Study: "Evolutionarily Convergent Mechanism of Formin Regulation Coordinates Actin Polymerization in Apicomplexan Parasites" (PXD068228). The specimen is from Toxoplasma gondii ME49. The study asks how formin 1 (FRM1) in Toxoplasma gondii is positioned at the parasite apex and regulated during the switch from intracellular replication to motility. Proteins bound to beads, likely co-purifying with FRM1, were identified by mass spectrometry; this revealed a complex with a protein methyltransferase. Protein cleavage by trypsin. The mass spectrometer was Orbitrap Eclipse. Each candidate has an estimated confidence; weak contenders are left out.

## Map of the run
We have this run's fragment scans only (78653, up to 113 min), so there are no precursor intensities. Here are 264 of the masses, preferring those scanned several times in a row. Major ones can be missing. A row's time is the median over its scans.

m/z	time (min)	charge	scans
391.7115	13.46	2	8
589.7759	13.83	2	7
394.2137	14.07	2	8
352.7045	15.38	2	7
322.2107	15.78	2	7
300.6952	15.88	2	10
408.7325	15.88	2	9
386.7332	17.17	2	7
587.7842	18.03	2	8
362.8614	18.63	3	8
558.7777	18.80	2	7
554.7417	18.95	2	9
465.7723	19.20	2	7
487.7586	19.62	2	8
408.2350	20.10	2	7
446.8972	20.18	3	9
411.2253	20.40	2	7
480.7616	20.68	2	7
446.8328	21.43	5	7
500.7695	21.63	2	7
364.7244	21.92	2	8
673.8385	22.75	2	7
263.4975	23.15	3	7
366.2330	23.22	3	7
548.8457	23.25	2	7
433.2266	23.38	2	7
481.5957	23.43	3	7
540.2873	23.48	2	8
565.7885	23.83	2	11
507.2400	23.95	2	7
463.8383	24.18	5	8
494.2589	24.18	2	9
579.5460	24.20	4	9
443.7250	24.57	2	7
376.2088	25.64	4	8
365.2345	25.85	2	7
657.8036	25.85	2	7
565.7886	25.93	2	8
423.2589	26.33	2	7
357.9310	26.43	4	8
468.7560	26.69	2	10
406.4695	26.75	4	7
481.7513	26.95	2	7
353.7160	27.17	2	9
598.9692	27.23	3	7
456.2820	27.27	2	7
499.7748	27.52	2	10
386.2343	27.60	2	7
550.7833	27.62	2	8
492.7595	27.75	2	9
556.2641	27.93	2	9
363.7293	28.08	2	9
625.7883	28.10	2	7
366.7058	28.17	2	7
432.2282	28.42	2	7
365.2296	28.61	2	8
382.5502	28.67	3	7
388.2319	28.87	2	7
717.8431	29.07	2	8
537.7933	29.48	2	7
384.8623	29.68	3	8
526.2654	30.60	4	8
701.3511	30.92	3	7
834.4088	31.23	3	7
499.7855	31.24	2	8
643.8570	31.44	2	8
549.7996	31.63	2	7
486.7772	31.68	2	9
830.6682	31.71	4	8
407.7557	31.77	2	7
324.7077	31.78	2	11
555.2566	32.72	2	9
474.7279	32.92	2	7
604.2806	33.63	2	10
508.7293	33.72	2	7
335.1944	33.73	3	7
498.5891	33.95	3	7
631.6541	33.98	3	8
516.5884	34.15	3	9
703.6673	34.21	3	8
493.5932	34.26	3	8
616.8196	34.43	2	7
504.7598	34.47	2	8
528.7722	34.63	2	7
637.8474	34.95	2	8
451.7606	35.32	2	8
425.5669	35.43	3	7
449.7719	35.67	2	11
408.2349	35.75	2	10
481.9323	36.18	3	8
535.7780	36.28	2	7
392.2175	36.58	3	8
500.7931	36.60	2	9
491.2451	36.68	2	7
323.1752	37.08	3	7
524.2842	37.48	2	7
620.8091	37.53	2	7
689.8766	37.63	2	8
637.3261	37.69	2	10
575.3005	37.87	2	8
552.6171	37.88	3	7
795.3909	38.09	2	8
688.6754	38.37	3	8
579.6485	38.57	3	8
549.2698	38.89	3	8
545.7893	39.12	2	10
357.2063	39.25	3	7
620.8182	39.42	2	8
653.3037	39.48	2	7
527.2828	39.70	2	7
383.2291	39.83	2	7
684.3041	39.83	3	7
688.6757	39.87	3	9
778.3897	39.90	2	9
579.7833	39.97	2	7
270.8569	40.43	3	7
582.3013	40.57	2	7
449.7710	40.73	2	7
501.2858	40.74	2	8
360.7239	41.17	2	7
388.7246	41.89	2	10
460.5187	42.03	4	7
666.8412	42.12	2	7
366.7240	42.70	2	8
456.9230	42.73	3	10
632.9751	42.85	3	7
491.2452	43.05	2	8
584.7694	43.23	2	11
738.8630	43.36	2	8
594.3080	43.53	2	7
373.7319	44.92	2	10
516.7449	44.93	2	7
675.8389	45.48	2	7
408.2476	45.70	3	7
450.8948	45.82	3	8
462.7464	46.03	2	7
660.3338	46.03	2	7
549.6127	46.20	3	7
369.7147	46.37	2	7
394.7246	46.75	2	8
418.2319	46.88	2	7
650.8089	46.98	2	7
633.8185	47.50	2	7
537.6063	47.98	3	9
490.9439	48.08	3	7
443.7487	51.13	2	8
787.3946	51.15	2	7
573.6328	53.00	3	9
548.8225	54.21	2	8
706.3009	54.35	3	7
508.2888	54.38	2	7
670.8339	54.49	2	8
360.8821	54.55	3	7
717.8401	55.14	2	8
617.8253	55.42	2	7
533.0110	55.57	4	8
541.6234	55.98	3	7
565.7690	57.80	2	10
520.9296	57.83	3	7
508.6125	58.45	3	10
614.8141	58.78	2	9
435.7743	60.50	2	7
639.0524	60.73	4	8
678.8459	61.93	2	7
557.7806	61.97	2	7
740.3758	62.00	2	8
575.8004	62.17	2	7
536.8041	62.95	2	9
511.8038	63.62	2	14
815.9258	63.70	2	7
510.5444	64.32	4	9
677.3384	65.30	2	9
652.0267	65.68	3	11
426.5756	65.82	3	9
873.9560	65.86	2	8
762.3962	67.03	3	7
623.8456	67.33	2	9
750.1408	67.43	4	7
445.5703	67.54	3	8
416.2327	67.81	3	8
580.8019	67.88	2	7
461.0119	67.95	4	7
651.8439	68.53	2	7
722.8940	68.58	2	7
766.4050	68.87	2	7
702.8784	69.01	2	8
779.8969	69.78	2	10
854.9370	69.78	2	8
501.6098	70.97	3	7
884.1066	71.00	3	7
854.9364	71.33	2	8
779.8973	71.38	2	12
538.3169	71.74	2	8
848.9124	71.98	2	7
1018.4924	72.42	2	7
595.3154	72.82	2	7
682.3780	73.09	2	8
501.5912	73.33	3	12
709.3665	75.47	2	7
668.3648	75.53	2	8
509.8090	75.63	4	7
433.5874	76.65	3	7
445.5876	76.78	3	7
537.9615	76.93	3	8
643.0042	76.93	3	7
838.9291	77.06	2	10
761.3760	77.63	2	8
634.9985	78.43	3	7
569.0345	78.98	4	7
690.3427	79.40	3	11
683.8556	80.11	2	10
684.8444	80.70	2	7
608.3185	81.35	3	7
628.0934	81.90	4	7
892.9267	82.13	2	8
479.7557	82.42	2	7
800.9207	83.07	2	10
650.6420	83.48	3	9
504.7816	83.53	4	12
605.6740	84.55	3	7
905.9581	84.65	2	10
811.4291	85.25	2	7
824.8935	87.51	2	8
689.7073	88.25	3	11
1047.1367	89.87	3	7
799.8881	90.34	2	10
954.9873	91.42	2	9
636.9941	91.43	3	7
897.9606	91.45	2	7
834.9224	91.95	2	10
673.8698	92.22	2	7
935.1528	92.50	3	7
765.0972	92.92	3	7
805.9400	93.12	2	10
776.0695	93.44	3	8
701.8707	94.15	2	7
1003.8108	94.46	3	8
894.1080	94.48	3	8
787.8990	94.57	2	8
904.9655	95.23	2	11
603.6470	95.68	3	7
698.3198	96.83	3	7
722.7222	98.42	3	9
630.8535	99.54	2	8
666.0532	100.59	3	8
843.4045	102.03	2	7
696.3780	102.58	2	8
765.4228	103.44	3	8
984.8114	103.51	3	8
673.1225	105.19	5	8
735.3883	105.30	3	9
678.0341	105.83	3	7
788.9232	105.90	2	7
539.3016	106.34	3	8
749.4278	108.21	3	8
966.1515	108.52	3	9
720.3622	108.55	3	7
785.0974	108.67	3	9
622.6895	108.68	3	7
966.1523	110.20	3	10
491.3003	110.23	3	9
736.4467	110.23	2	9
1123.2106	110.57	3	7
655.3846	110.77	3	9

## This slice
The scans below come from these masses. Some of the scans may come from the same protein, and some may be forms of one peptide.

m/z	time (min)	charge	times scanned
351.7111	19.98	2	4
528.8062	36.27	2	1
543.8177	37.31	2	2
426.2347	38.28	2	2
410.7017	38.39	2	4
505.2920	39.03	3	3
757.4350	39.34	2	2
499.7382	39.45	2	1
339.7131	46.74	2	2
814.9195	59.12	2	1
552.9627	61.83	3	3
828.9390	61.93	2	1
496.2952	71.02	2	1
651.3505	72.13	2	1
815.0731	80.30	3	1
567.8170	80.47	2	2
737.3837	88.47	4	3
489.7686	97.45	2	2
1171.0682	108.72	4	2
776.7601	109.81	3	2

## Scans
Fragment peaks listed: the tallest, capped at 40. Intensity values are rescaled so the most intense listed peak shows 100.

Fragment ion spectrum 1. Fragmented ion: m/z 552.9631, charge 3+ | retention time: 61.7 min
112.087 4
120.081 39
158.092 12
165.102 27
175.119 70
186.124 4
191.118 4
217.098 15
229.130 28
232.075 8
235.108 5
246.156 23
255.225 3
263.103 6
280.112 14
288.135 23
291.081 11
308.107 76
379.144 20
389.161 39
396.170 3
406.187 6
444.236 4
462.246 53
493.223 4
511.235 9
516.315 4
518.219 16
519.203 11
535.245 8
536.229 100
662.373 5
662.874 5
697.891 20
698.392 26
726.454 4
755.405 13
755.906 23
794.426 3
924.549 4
Possible sequences:
- FDANERPTPLEIVR 99%
Explained peaks: 112.087 Imm-R-NH3; 120.081 Imm-F; 158.092 y1-NH3; 175.119 y1; 235.108 a2; 263.103 b2; 516.315 y4; 662.373 y11++; 662.874 y11++ iso1; 697.891 y12++; 698.392 y12++ iso1; 726.454 y6; 755.405 y13++; 924.549 y8

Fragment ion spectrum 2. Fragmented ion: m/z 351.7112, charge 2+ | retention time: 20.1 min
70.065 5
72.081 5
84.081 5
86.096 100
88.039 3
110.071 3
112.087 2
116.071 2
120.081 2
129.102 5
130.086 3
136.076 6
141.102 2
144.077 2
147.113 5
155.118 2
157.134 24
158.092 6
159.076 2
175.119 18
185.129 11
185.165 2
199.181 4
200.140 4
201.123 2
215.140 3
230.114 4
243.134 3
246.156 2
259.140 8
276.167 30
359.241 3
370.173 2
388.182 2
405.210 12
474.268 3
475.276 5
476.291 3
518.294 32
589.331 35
Possible sequences: unknown

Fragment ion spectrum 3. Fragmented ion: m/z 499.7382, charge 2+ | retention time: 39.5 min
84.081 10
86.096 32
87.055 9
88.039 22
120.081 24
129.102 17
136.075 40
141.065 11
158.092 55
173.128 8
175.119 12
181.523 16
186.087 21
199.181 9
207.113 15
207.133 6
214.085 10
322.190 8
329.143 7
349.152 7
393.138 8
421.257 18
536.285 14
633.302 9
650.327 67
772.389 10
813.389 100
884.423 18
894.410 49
Possible sequences:
- NAYNDVFR 99%
Explained peaks: 87.055 a1; 88.039 Imm-D; 120.081 Imm-F; 136.075 Imm-Y; 158.092 a2; 175.119 y1; 186.087 b2; 322.190 y2; 329.143 internal NDV; 349.152 b3; 393.138 internal YND; 421.257 y3; 536.285 y4; 633.302 y5-NH3; 650.327 y5; 813.389 y6; 884.423 y7

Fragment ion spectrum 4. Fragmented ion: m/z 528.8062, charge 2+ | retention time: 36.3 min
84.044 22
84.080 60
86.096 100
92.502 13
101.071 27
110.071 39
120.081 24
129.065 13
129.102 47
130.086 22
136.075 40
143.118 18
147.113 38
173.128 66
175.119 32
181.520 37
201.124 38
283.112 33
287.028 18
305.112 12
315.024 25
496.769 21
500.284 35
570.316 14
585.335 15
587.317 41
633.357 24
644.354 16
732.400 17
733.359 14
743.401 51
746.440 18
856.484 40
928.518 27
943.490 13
Possible sequences:
- SLLGVSPQQK 99%
Explained peaks: 84.044 Imm-Q-NH3; 84.080 Imm-K-NH3; 86.096 Imm-L/I; 101.071 Imm-Q; 129.102 y1-H2O; 130.086 y1-NH3; 147.113 y1; 173.128 a2; 201.124 b2; 500.284 y4; 587.317 y5; 743.401 y7; 856.484 y8

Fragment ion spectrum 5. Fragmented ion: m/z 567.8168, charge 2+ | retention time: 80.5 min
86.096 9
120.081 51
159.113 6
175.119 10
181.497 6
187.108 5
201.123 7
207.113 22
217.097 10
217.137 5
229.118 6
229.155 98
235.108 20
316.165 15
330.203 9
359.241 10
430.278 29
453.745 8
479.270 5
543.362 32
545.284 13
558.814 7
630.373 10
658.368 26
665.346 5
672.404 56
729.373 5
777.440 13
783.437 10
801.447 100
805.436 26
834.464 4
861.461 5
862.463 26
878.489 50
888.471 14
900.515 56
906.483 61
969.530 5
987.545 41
Possible sequences:
- FSVEEIAALR 90%
Explained peaks: 86.096 Imm-L/I; 120.081 Imm-F; 159.113 internal SV-CO; 175.119 y1; 187.108 internal SV; 201.123 internal VE-CO; 207.113 a2; 217.097 b2-H2O; 229.118 internal VE; 235.108 b2; 316.165 b3-H2O; 359.241 y3; 430.278 y4; 543.362 y5; 672.404 y6; 783.437 y7-H2O; 801.447 y7; 900.515 y8; 969.530 y9-H2O; 987.545 y9
Further peaks fit a co-eluting peptide: RYPQLFTPL/2 at m/z 567.82, with 229.155 y2; 330.203 y3; 545.284 b4; 658.368 b5; 805.436 b6; 906.483 b7

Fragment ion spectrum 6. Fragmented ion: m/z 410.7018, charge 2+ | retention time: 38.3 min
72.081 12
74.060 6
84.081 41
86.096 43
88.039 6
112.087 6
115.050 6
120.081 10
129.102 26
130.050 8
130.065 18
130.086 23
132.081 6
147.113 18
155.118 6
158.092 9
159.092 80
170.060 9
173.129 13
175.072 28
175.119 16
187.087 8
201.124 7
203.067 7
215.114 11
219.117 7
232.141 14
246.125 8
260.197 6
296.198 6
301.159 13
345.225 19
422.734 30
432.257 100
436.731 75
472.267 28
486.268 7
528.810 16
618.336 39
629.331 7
Possible sequences:
- DSWSLGR 99%
Explained peaks: 86.096 Imm-L/I; 88.039 a1; 112.087 Imm-R-NH3; 158.092 y1-NH3; 159.092 Imm-W; 173.129 internal SL-CO; 175.072 a2; 175.119 y1; 201.124 internal SL; 203.067 b2; 215.114 y2-NH3; 232.141 y2; 301.159 y5-NH3++; 345.225 y3; 432.257 y4; 618.336 y5

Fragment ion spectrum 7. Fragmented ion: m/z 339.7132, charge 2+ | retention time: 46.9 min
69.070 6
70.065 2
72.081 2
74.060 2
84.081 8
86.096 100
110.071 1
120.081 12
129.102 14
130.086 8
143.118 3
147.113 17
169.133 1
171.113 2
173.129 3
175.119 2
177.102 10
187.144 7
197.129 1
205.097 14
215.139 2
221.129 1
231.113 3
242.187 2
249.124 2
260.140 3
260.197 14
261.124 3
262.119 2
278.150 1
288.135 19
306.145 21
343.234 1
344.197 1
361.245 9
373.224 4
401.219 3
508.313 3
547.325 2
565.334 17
Possible sequences: none found

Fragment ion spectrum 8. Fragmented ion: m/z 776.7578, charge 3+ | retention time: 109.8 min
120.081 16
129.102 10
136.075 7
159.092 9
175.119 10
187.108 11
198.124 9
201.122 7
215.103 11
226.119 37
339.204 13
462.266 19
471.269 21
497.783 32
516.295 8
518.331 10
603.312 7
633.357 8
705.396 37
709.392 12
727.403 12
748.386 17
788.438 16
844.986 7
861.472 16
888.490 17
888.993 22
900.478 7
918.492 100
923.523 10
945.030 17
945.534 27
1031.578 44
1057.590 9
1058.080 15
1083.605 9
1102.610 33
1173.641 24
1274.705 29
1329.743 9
Possible sequences:
- VDPQLSLSTITAALGLDDATAKK 99%
Explained peaks: 129.102 y1-H2O; 187.108 a2; 198.124 internal PQ-CO; 201.122 internal LS; 215.103 b2; 226.119 internal PQ; 339.204 internal PQL; 516.295 y10++; 518.331 y5; 633.357 y6; 705.396 y21+++; 748.386 y7; 788.438 y16++; 844.986 y17++; 861.472 y8; 888.490 y18++; 888.993 y18++ iso1; 900.478 y9-H2O; 918.492 y9; 945.030 y19++; 945.534 y19++ iso1; 1031.578 y10; 1057.590 y21++; 1102.610 y11; 1173.641 y12; 1274.705 y13

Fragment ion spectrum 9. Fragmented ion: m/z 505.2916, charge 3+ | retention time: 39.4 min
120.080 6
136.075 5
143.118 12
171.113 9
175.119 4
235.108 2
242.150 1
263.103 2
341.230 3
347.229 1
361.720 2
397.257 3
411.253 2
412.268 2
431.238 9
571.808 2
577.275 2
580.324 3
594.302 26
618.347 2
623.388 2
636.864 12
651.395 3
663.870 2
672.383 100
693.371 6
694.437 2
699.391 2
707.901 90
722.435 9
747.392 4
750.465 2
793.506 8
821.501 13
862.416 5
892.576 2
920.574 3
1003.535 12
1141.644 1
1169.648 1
Possible sequences:
- VAALRPNVVYGQAR 99%
Explained peaks: 136.075 Imm-Y; 143.118 a2; 171.113 b2; 175.119 y1; 242.150 b3; 341.230 internal ALR; 361.720 b7++; 411.253 b8++; 412.268 internal AALR; 431.238 y4; 571.808 y10-NH3++; 577.275 y5-NH3; 580.324 y10++; 594.302 y5; 636.864 y11++; 663.870 y12-NH3++; 672.383 y12++; 693.371 y6; 694.437 a7; 699.391 y13-NH3++; 707.901 y13++; 722.435 b7; 793.506 a8; 821.501 b8; 892.576 a9; 920.574 b9; 1003.535 y9

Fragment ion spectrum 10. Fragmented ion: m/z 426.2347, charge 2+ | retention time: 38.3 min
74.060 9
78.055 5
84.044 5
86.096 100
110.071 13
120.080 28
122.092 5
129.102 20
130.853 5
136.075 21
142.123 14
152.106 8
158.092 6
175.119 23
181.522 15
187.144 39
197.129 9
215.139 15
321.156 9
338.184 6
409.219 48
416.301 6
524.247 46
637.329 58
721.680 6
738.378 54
Possible sequences:
- LTIDAYR 99%
Explained peaks: 74.060 Imm-T; 86.096 Imm-L/I; 136.075 Imm-Y; 158.092 y1-NH3; 175.119 y1; 187.144 a2; 197.129 b2-H2O; 215.139 b2; 321.156 y2-NH3; 338.184 y2; 409.219 y3; 524.247 y4; 637.329 y5; 738.378 y6

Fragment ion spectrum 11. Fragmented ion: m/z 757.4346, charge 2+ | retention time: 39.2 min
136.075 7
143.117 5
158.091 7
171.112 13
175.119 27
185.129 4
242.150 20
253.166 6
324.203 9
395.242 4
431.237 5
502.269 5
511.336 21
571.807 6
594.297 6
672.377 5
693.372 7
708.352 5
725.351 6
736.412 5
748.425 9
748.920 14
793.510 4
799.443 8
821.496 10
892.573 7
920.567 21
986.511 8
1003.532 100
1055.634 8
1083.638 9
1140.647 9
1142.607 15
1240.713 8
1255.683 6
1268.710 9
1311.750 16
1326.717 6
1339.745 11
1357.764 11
Same neutral mass as scan 9, in a different charge state and at about the same time. Recurring here: that scan's b8, b9, y1, y4, y5, y6, y9 and y12++.
Possible sequences:
- VAALRPNVVYGQAR 99%
Explained peaks: 136.075 Imm-Y; 143.117 a2; 158.091 y1-NH3; 171.112 b2; 175.119 y1; 185.129 internal AL; 242.150 b3; 431.237 y4; 502.269 y9++; 511.336 b5; 571.807 y10-NH3++; 594.297 y5; 672.377 y12++; 693.372 y6; 748.425 p-H2O++; 748.920 p-NH3++; 821.496 b8; 892.573 a9; 920.567 b9; 986.511 y9-NH3; 1003.532 y9; 1055.634 a10; 1083.638 b10; 1140.647 b11; 1142.607 y10-NH3; 1240.713 a12; 1255.683 y11-NH3; 1268.710 b12; 1311.750 a13; 1326.717 y12-NH3; 1339.745 b13

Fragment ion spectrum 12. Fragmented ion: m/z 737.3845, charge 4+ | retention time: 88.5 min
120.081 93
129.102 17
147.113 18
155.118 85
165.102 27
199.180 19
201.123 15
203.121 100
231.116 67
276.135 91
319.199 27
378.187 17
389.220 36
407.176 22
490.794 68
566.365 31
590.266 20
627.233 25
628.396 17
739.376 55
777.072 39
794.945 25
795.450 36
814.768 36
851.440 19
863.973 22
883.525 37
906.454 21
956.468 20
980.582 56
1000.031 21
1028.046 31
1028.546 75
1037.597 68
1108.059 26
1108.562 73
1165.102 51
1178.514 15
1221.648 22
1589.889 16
Possible sequences:
- VMFQLLC(cam)GGSQHPFGHLGPPASPLVTAK 90%
Explained peaks: 120.081 Imm-F; 129.102 y1-H2O; 147.113 y1; 201.123 y2-NH3; 203.121 a2; 231.116 b2; 276.135 internal FQ; 319.199 y3; 378.187 b3; 389.220 internal FQL; 407.176 internal MFQ; 490.794 y10++; 628.396 y6; 794.945 y16++; 795.450 y16++ iso1; 883.525 y9; 980.582 y10; 1028.046 y21++; 1028.546 y21++ iso1; 1037.597 y11; 1108.059 y22++

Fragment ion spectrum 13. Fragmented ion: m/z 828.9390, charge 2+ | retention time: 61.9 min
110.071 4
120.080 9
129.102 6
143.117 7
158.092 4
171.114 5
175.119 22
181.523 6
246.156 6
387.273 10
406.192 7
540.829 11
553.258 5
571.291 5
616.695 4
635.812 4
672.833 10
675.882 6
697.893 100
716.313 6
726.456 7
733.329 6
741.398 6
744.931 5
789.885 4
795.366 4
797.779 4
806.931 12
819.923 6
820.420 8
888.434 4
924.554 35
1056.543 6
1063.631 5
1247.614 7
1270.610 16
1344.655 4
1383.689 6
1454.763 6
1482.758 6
The same neutral mass as scan 1, in a different charge state and at about the same time. Recurring here: that scan's y1, y6, y8 and y12++.
Possible sequences:
- FDANERPTPLEIVR 99%
Explained peaks: 120.080 Imm-F; 158.092 y1-NH3; 175.119 y1; 387.273 y3; 540.829 y9++; 571.291 b10++; 635.812 b11++; 697.893 y12++; 716.313 b6-NH3; 726.456 y6; 733.329 b6; 819.923 p-H2O++; 820.420 p-NH3++; 924.554 y8; 1063.631 y9-NH3; 1270.610 b11; 1383.689 b12; 1454.763 a13; 1482.758 b13

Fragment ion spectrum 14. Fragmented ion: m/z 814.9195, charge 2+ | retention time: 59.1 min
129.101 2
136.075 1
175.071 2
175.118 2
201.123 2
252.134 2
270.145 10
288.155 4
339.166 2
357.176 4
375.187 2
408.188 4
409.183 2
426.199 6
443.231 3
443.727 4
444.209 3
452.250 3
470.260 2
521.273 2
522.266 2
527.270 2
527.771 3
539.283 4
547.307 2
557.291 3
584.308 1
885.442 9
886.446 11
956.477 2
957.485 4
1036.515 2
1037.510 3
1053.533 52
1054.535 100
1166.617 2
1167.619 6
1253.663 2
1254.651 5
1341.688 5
Possible sequences:
- SSLSSLPAPQNEIER selected as M+1 90%
Explained peaks: 175.071 b2; 175.118 y1; 270.145 b3-H2O; 288.155 b3; 357.176 b4-H2O; 375.187 b4; 444.209 b5-H2O; 527.270 y9++; 527.771 y9++ iso1; 557.291 b6-H2O; 885.442 y7; 886.446 y7 iso1; 956.477 y8; 957.485 y8 iso1; 1036.515 y9-NH3; 1037.510 y9-NH3 iso1; 1053.533 y9; 1054.535 y9 iso1; 1166.617 y10; 1167.619 y10 iso1

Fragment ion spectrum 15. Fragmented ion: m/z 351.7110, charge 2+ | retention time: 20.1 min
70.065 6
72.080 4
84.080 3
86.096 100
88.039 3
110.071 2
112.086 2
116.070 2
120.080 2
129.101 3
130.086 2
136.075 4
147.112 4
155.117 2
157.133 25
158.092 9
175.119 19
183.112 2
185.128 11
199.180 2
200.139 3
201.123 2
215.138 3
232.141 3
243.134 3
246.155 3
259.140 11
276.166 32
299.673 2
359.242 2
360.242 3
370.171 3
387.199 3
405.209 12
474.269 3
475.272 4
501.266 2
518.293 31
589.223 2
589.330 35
Possible sequences: unknown

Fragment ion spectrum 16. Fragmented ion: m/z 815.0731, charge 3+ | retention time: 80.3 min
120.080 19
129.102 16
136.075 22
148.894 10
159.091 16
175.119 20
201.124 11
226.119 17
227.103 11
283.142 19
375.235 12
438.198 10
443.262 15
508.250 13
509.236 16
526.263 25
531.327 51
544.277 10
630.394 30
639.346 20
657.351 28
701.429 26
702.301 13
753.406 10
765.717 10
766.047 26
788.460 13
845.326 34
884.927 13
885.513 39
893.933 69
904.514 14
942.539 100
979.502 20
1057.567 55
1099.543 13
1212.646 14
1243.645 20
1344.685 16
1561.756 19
Possible sequences:
- SLGSQALPQGC(cam)TWDGPSAVGVVTR 99%
Explained peaks: 159.091 Imm-W; 175.119 y1; 201.124 b2; 226.119 internal PQ; 283.142 internal PQG; 375.235 y3; 443.262 y9++; 526.263 b6-H2O; 531.327 y5; 544.277 b6; 630.394 y6; 639.346 b7-H2O; 657.351 b7; 701.429 y7; 788.460 y8; 884.927 y17-H2O++; 885.513 y9; 893.933 y17++; 942.539 y10; 1057.567 y11; 1243.645 y12; 1344.685 y13; 1561.756 y15

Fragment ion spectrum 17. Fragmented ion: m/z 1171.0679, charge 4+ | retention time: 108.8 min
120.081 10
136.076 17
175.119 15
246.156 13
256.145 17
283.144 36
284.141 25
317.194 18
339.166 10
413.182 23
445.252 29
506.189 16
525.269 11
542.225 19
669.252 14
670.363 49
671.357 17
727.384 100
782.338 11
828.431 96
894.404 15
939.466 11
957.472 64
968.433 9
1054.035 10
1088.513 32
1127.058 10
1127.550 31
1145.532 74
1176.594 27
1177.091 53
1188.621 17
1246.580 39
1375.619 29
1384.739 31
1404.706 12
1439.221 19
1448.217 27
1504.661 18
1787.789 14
Possible sequences:
- YFGDADISVPVPLHAPAHFAFVPTGTVSPWEETGMETGPQGAAAR 90%
Explained peaks: 120.081 Imm-F; 136.076 Imm-Y; 175.119 y1; 246.156 y2; 256.145 internal PW-CO; 283.144 a2; 284.141 internal PW; 317.194 y3; 413.182 internal PWE; 445.252 y5; 542.225 internal PWEE; 669.252 b6; 670.363 y7; 727.384 y8; 782.338 b7; 828.431 y9; 894.404 y17++; 939.466 y10-H2O; 957.472 y10; 968.433 b9; 1088.513 y11; 1127.058 b21++; 1145.532 y12; 1176.594 b22++; 1177.091 b22++ iso1; 1246.580 y13; 1375.619 y14; 1504.661 y15; 1787.789 y17

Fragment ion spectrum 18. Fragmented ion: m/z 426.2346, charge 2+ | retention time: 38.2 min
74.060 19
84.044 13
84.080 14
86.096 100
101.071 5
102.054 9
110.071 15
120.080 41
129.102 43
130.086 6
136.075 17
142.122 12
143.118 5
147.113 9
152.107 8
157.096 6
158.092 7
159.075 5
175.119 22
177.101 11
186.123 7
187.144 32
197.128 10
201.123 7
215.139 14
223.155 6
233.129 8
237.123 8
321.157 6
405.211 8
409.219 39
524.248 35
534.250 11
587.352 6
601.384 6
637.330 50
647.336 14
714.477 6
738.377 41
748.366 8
Same precursor as scan 10 and at about the same time. Recurring here: scan 10's b2, y1, y3, y4, y5 and y6.
Possible sequences:
- LTIDAYR 99%
Explained peaks: 74.060 Imm-T; 86.096 Imm-L/I; 136.075 Imm-Y; 158.092 y1-NH3; 175.119 y1; 187.144 a2; 197.128 b2-H2O; 215.139 b2; 321.157 y2-NH3; 409.219 y3; 524.248 y4; 637.330 y5; 738.377 y6

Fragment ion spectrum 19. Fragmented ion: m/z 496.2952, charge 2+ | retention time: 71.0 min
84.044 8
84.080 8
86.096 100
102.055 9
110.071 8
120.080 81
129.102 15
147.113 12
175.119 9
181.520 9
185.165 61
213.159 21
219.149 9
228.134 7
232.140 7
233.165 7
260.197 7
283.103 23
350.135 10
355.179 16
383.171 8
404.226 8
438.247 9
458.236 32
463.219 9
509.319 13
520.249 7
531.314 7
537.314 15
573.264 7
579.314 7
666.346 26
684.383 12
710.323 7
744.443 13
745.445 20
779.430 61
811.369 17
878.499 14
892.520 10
Possible sequences:
- IVLSFDVAK 99%
Explained peaks: 84.080 Imm-K-NH3; 86.096 Imm-L/I; 120.080 Imm-F; 129.102 y1-H2O; 147.113 y1; 185.165 a2; 213.159 b2; 350.135 internal SFD; 463.219 internal LSFD; 579.314 y5; 666.346 y6; 779.430 y7; 878.499 y8
Further peaks fit a co-eluting peptide: RPPSVFFINITHDPEGR/4 at m/z 496.26, with 175.119 y1; 232.140 y2; 438.247 b4; 458.236 y4; 537.314 b5; 573.264 y5; 684.383 b6; 710.323 y6; 811.369 y7

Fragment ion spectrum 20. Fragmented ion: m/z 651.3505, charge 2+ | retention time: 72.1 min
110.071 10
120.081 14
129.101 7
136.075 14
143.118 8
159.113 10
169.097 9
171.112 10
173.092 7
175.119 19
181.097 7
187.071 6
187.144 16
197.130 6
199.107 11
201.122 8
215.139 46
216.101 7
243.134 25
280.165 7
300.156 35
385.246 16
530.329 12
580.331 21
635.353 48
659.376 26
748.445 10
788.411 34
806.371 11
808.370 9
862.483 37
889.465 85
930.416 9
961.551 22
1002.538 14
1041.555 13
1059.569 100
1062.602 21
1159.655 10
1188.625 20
Possible sequences:
- LEGLTEEELLR 99%
Explained peaks: 143.118 internal GL-CO; 171.112 internal GL; 175.119 y1; 187.071 internal EG; 215.139 a2; 243.134 b2; 300.156 b3; 530.329 y4; 659.376 y5; 788.411 y6; 889.465 y7; 1002.538 y8; 1041.555 y9-H2O; 1059.569 y9; 1188.625 y10
Further peaks fit a co-eluting peptide: AAPTVNLPSLYR/2 at m/z 651.36, with 635.353 y5; 862.483 y7; 961.551 y8; 1062.602 y9; 1159.655 y10

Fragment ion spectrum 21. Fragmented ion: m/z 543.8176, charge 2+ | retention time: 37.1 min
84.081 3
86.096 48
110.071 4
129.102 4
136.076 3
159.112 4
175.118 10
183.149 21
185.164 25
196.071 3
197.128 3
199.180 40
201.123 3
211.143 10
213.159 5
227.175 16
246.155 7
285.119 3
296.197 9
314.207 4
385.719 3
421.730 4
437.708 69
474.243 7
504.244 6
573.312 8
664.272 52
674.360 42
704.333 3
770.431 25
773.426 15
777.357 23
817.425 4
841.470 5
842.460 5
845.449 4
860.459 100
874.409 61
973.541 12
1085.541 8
Possible sequences:
- ILSVTVNNAR 99%
Explained peaks: 86.096 Imm-L/I; 175.118 y1; 199.180 a2; 201.123 internal LS; 227.175 b2; 246.155 y2; 296.197 b3-H2O; 314.207 b3; 421.730 y8-H2O++; 474.243 y4; 573.312 y5; 674.360 y6; 773.426 y7; 841.470 b8; 860.459 y8; 973.541 y9
Further peaks fit a co-eluting peptide: LVPLC(cam)EEAR/2 at m/z 543.78, with 213.159 b2; 504.244 y4; 664.272 y5; 777.357 y6; 874.409 y7

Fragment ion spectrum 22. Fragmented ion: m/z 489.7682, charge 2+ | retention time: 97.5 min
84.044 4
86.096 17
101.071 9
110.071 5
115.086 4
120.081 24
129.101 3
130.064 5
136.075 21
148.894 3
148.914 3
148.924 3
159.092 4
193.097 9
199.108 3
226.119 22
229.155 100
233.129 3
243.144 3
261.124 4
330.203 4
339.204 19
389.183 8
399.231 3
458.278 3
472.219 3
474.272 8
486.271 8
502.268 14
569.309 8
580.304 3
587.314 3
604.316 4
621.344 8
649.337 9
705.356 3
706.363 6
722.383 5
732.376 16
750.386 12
Possible sequences:
- YPQLFTPL 99%
Explained peaks: 84.044 Imm-Q-NH3; 86.096 Imm-L/I; 101.071 Imm-Q; 120.081 Imm-F; 136.075 Imm-Y; 199.108 internal TP; 226.119 internal PQ; 229.155 y2; 233.129 a2; 261.124 b2; 330.203 y3; 339.204 internal PQL; 389.183 b3; 474.272 a4; 486.271 internal PQLF; 502.268 b4; 621.344 a5; 649.337 b5; 732.376 b6-H2O; 750.386 b6

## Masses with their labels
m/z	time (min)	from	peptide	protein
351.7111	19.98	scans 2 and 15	no label	-
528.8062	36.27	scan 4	SLLGVSPQQK	Cullin family protein (S8EWW4)
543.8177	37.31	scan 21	ILSVTVNNAR	Uncharacterized protein (A0A125YJR9)
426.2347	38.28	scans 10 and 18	LTIDAYR	Uncharacterized protein (A0A125YJR9)
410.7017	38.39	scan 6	DSWSLGR	ROP26
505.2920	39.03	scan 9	VAALRPNVVYGQAR	ROP26
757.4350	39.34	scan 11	VAALRPNVVYGQAR	ROP26
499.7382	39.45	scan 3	NAYNDVFR	Uncharacterized protein (A0A125YJR9)
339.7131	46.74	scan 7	no label	-
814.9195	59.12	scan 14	SSLSSLPAPQNEIER selected as M+1	Myb family DNA-binding domain-containing protein (S8GDA5)
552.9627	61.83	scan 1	FDANERPTPLEIVR	ROP26
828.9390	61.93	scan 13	FDANERPTPLEIVR	ROP26
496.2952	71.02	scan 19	IVLSFDVAK	Uncharacterized protein (A0A125YJR9)
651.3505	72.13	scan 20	LEGLTEEELLR	Cullin family protein (S8EWW4)
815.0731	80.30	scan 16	SLGSQALPQGC(cam)TWDGPSAVGVVTR	Uncharacterized protein (A0A125YJR9)
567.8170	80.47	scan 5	FSVEEIAALR	-
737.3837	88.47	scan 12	VMFQLLC(cam)GGSQHPFGHLGPPASPLVTAK	ROP26
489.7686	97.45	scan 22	YPQLFTPL	ROP26
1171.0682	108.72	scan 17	YFGDADISVPVPLHAPAHFAFVPTGTVSPWEETGMETGPQGAAAR	-
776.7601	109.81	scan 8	VDPQLSLSTITAALGLDDATAKK	Cullin family protein (S8EWW4)

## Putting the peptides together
- Scans 1, 6, 9, 11, 12, 13 and 22: 5 peptides of Rhoptry kinase family protein ROP26 (Incomplete catalytic triad) (ROP26, A0A125YSW0). These scans cover residues 326-374, 413-426 and 428-435 of its 435 residues.
- Scans 3, 10, 16, 18, 19 and 21: 5 peptides of Uncharacterized protein (TGME49_283540, A0A125YJR9). These scans cover residues 86-93, 113-121, 132-141, 279-285 and 297-320 of its 376 residues.
- Scans 4, 8 and 20: 3 peptides of Cullin family protein (TGME49_289310, S8EWW4). These scans cover residues 142-152, 449-458 and 772-794 of its 916 residues.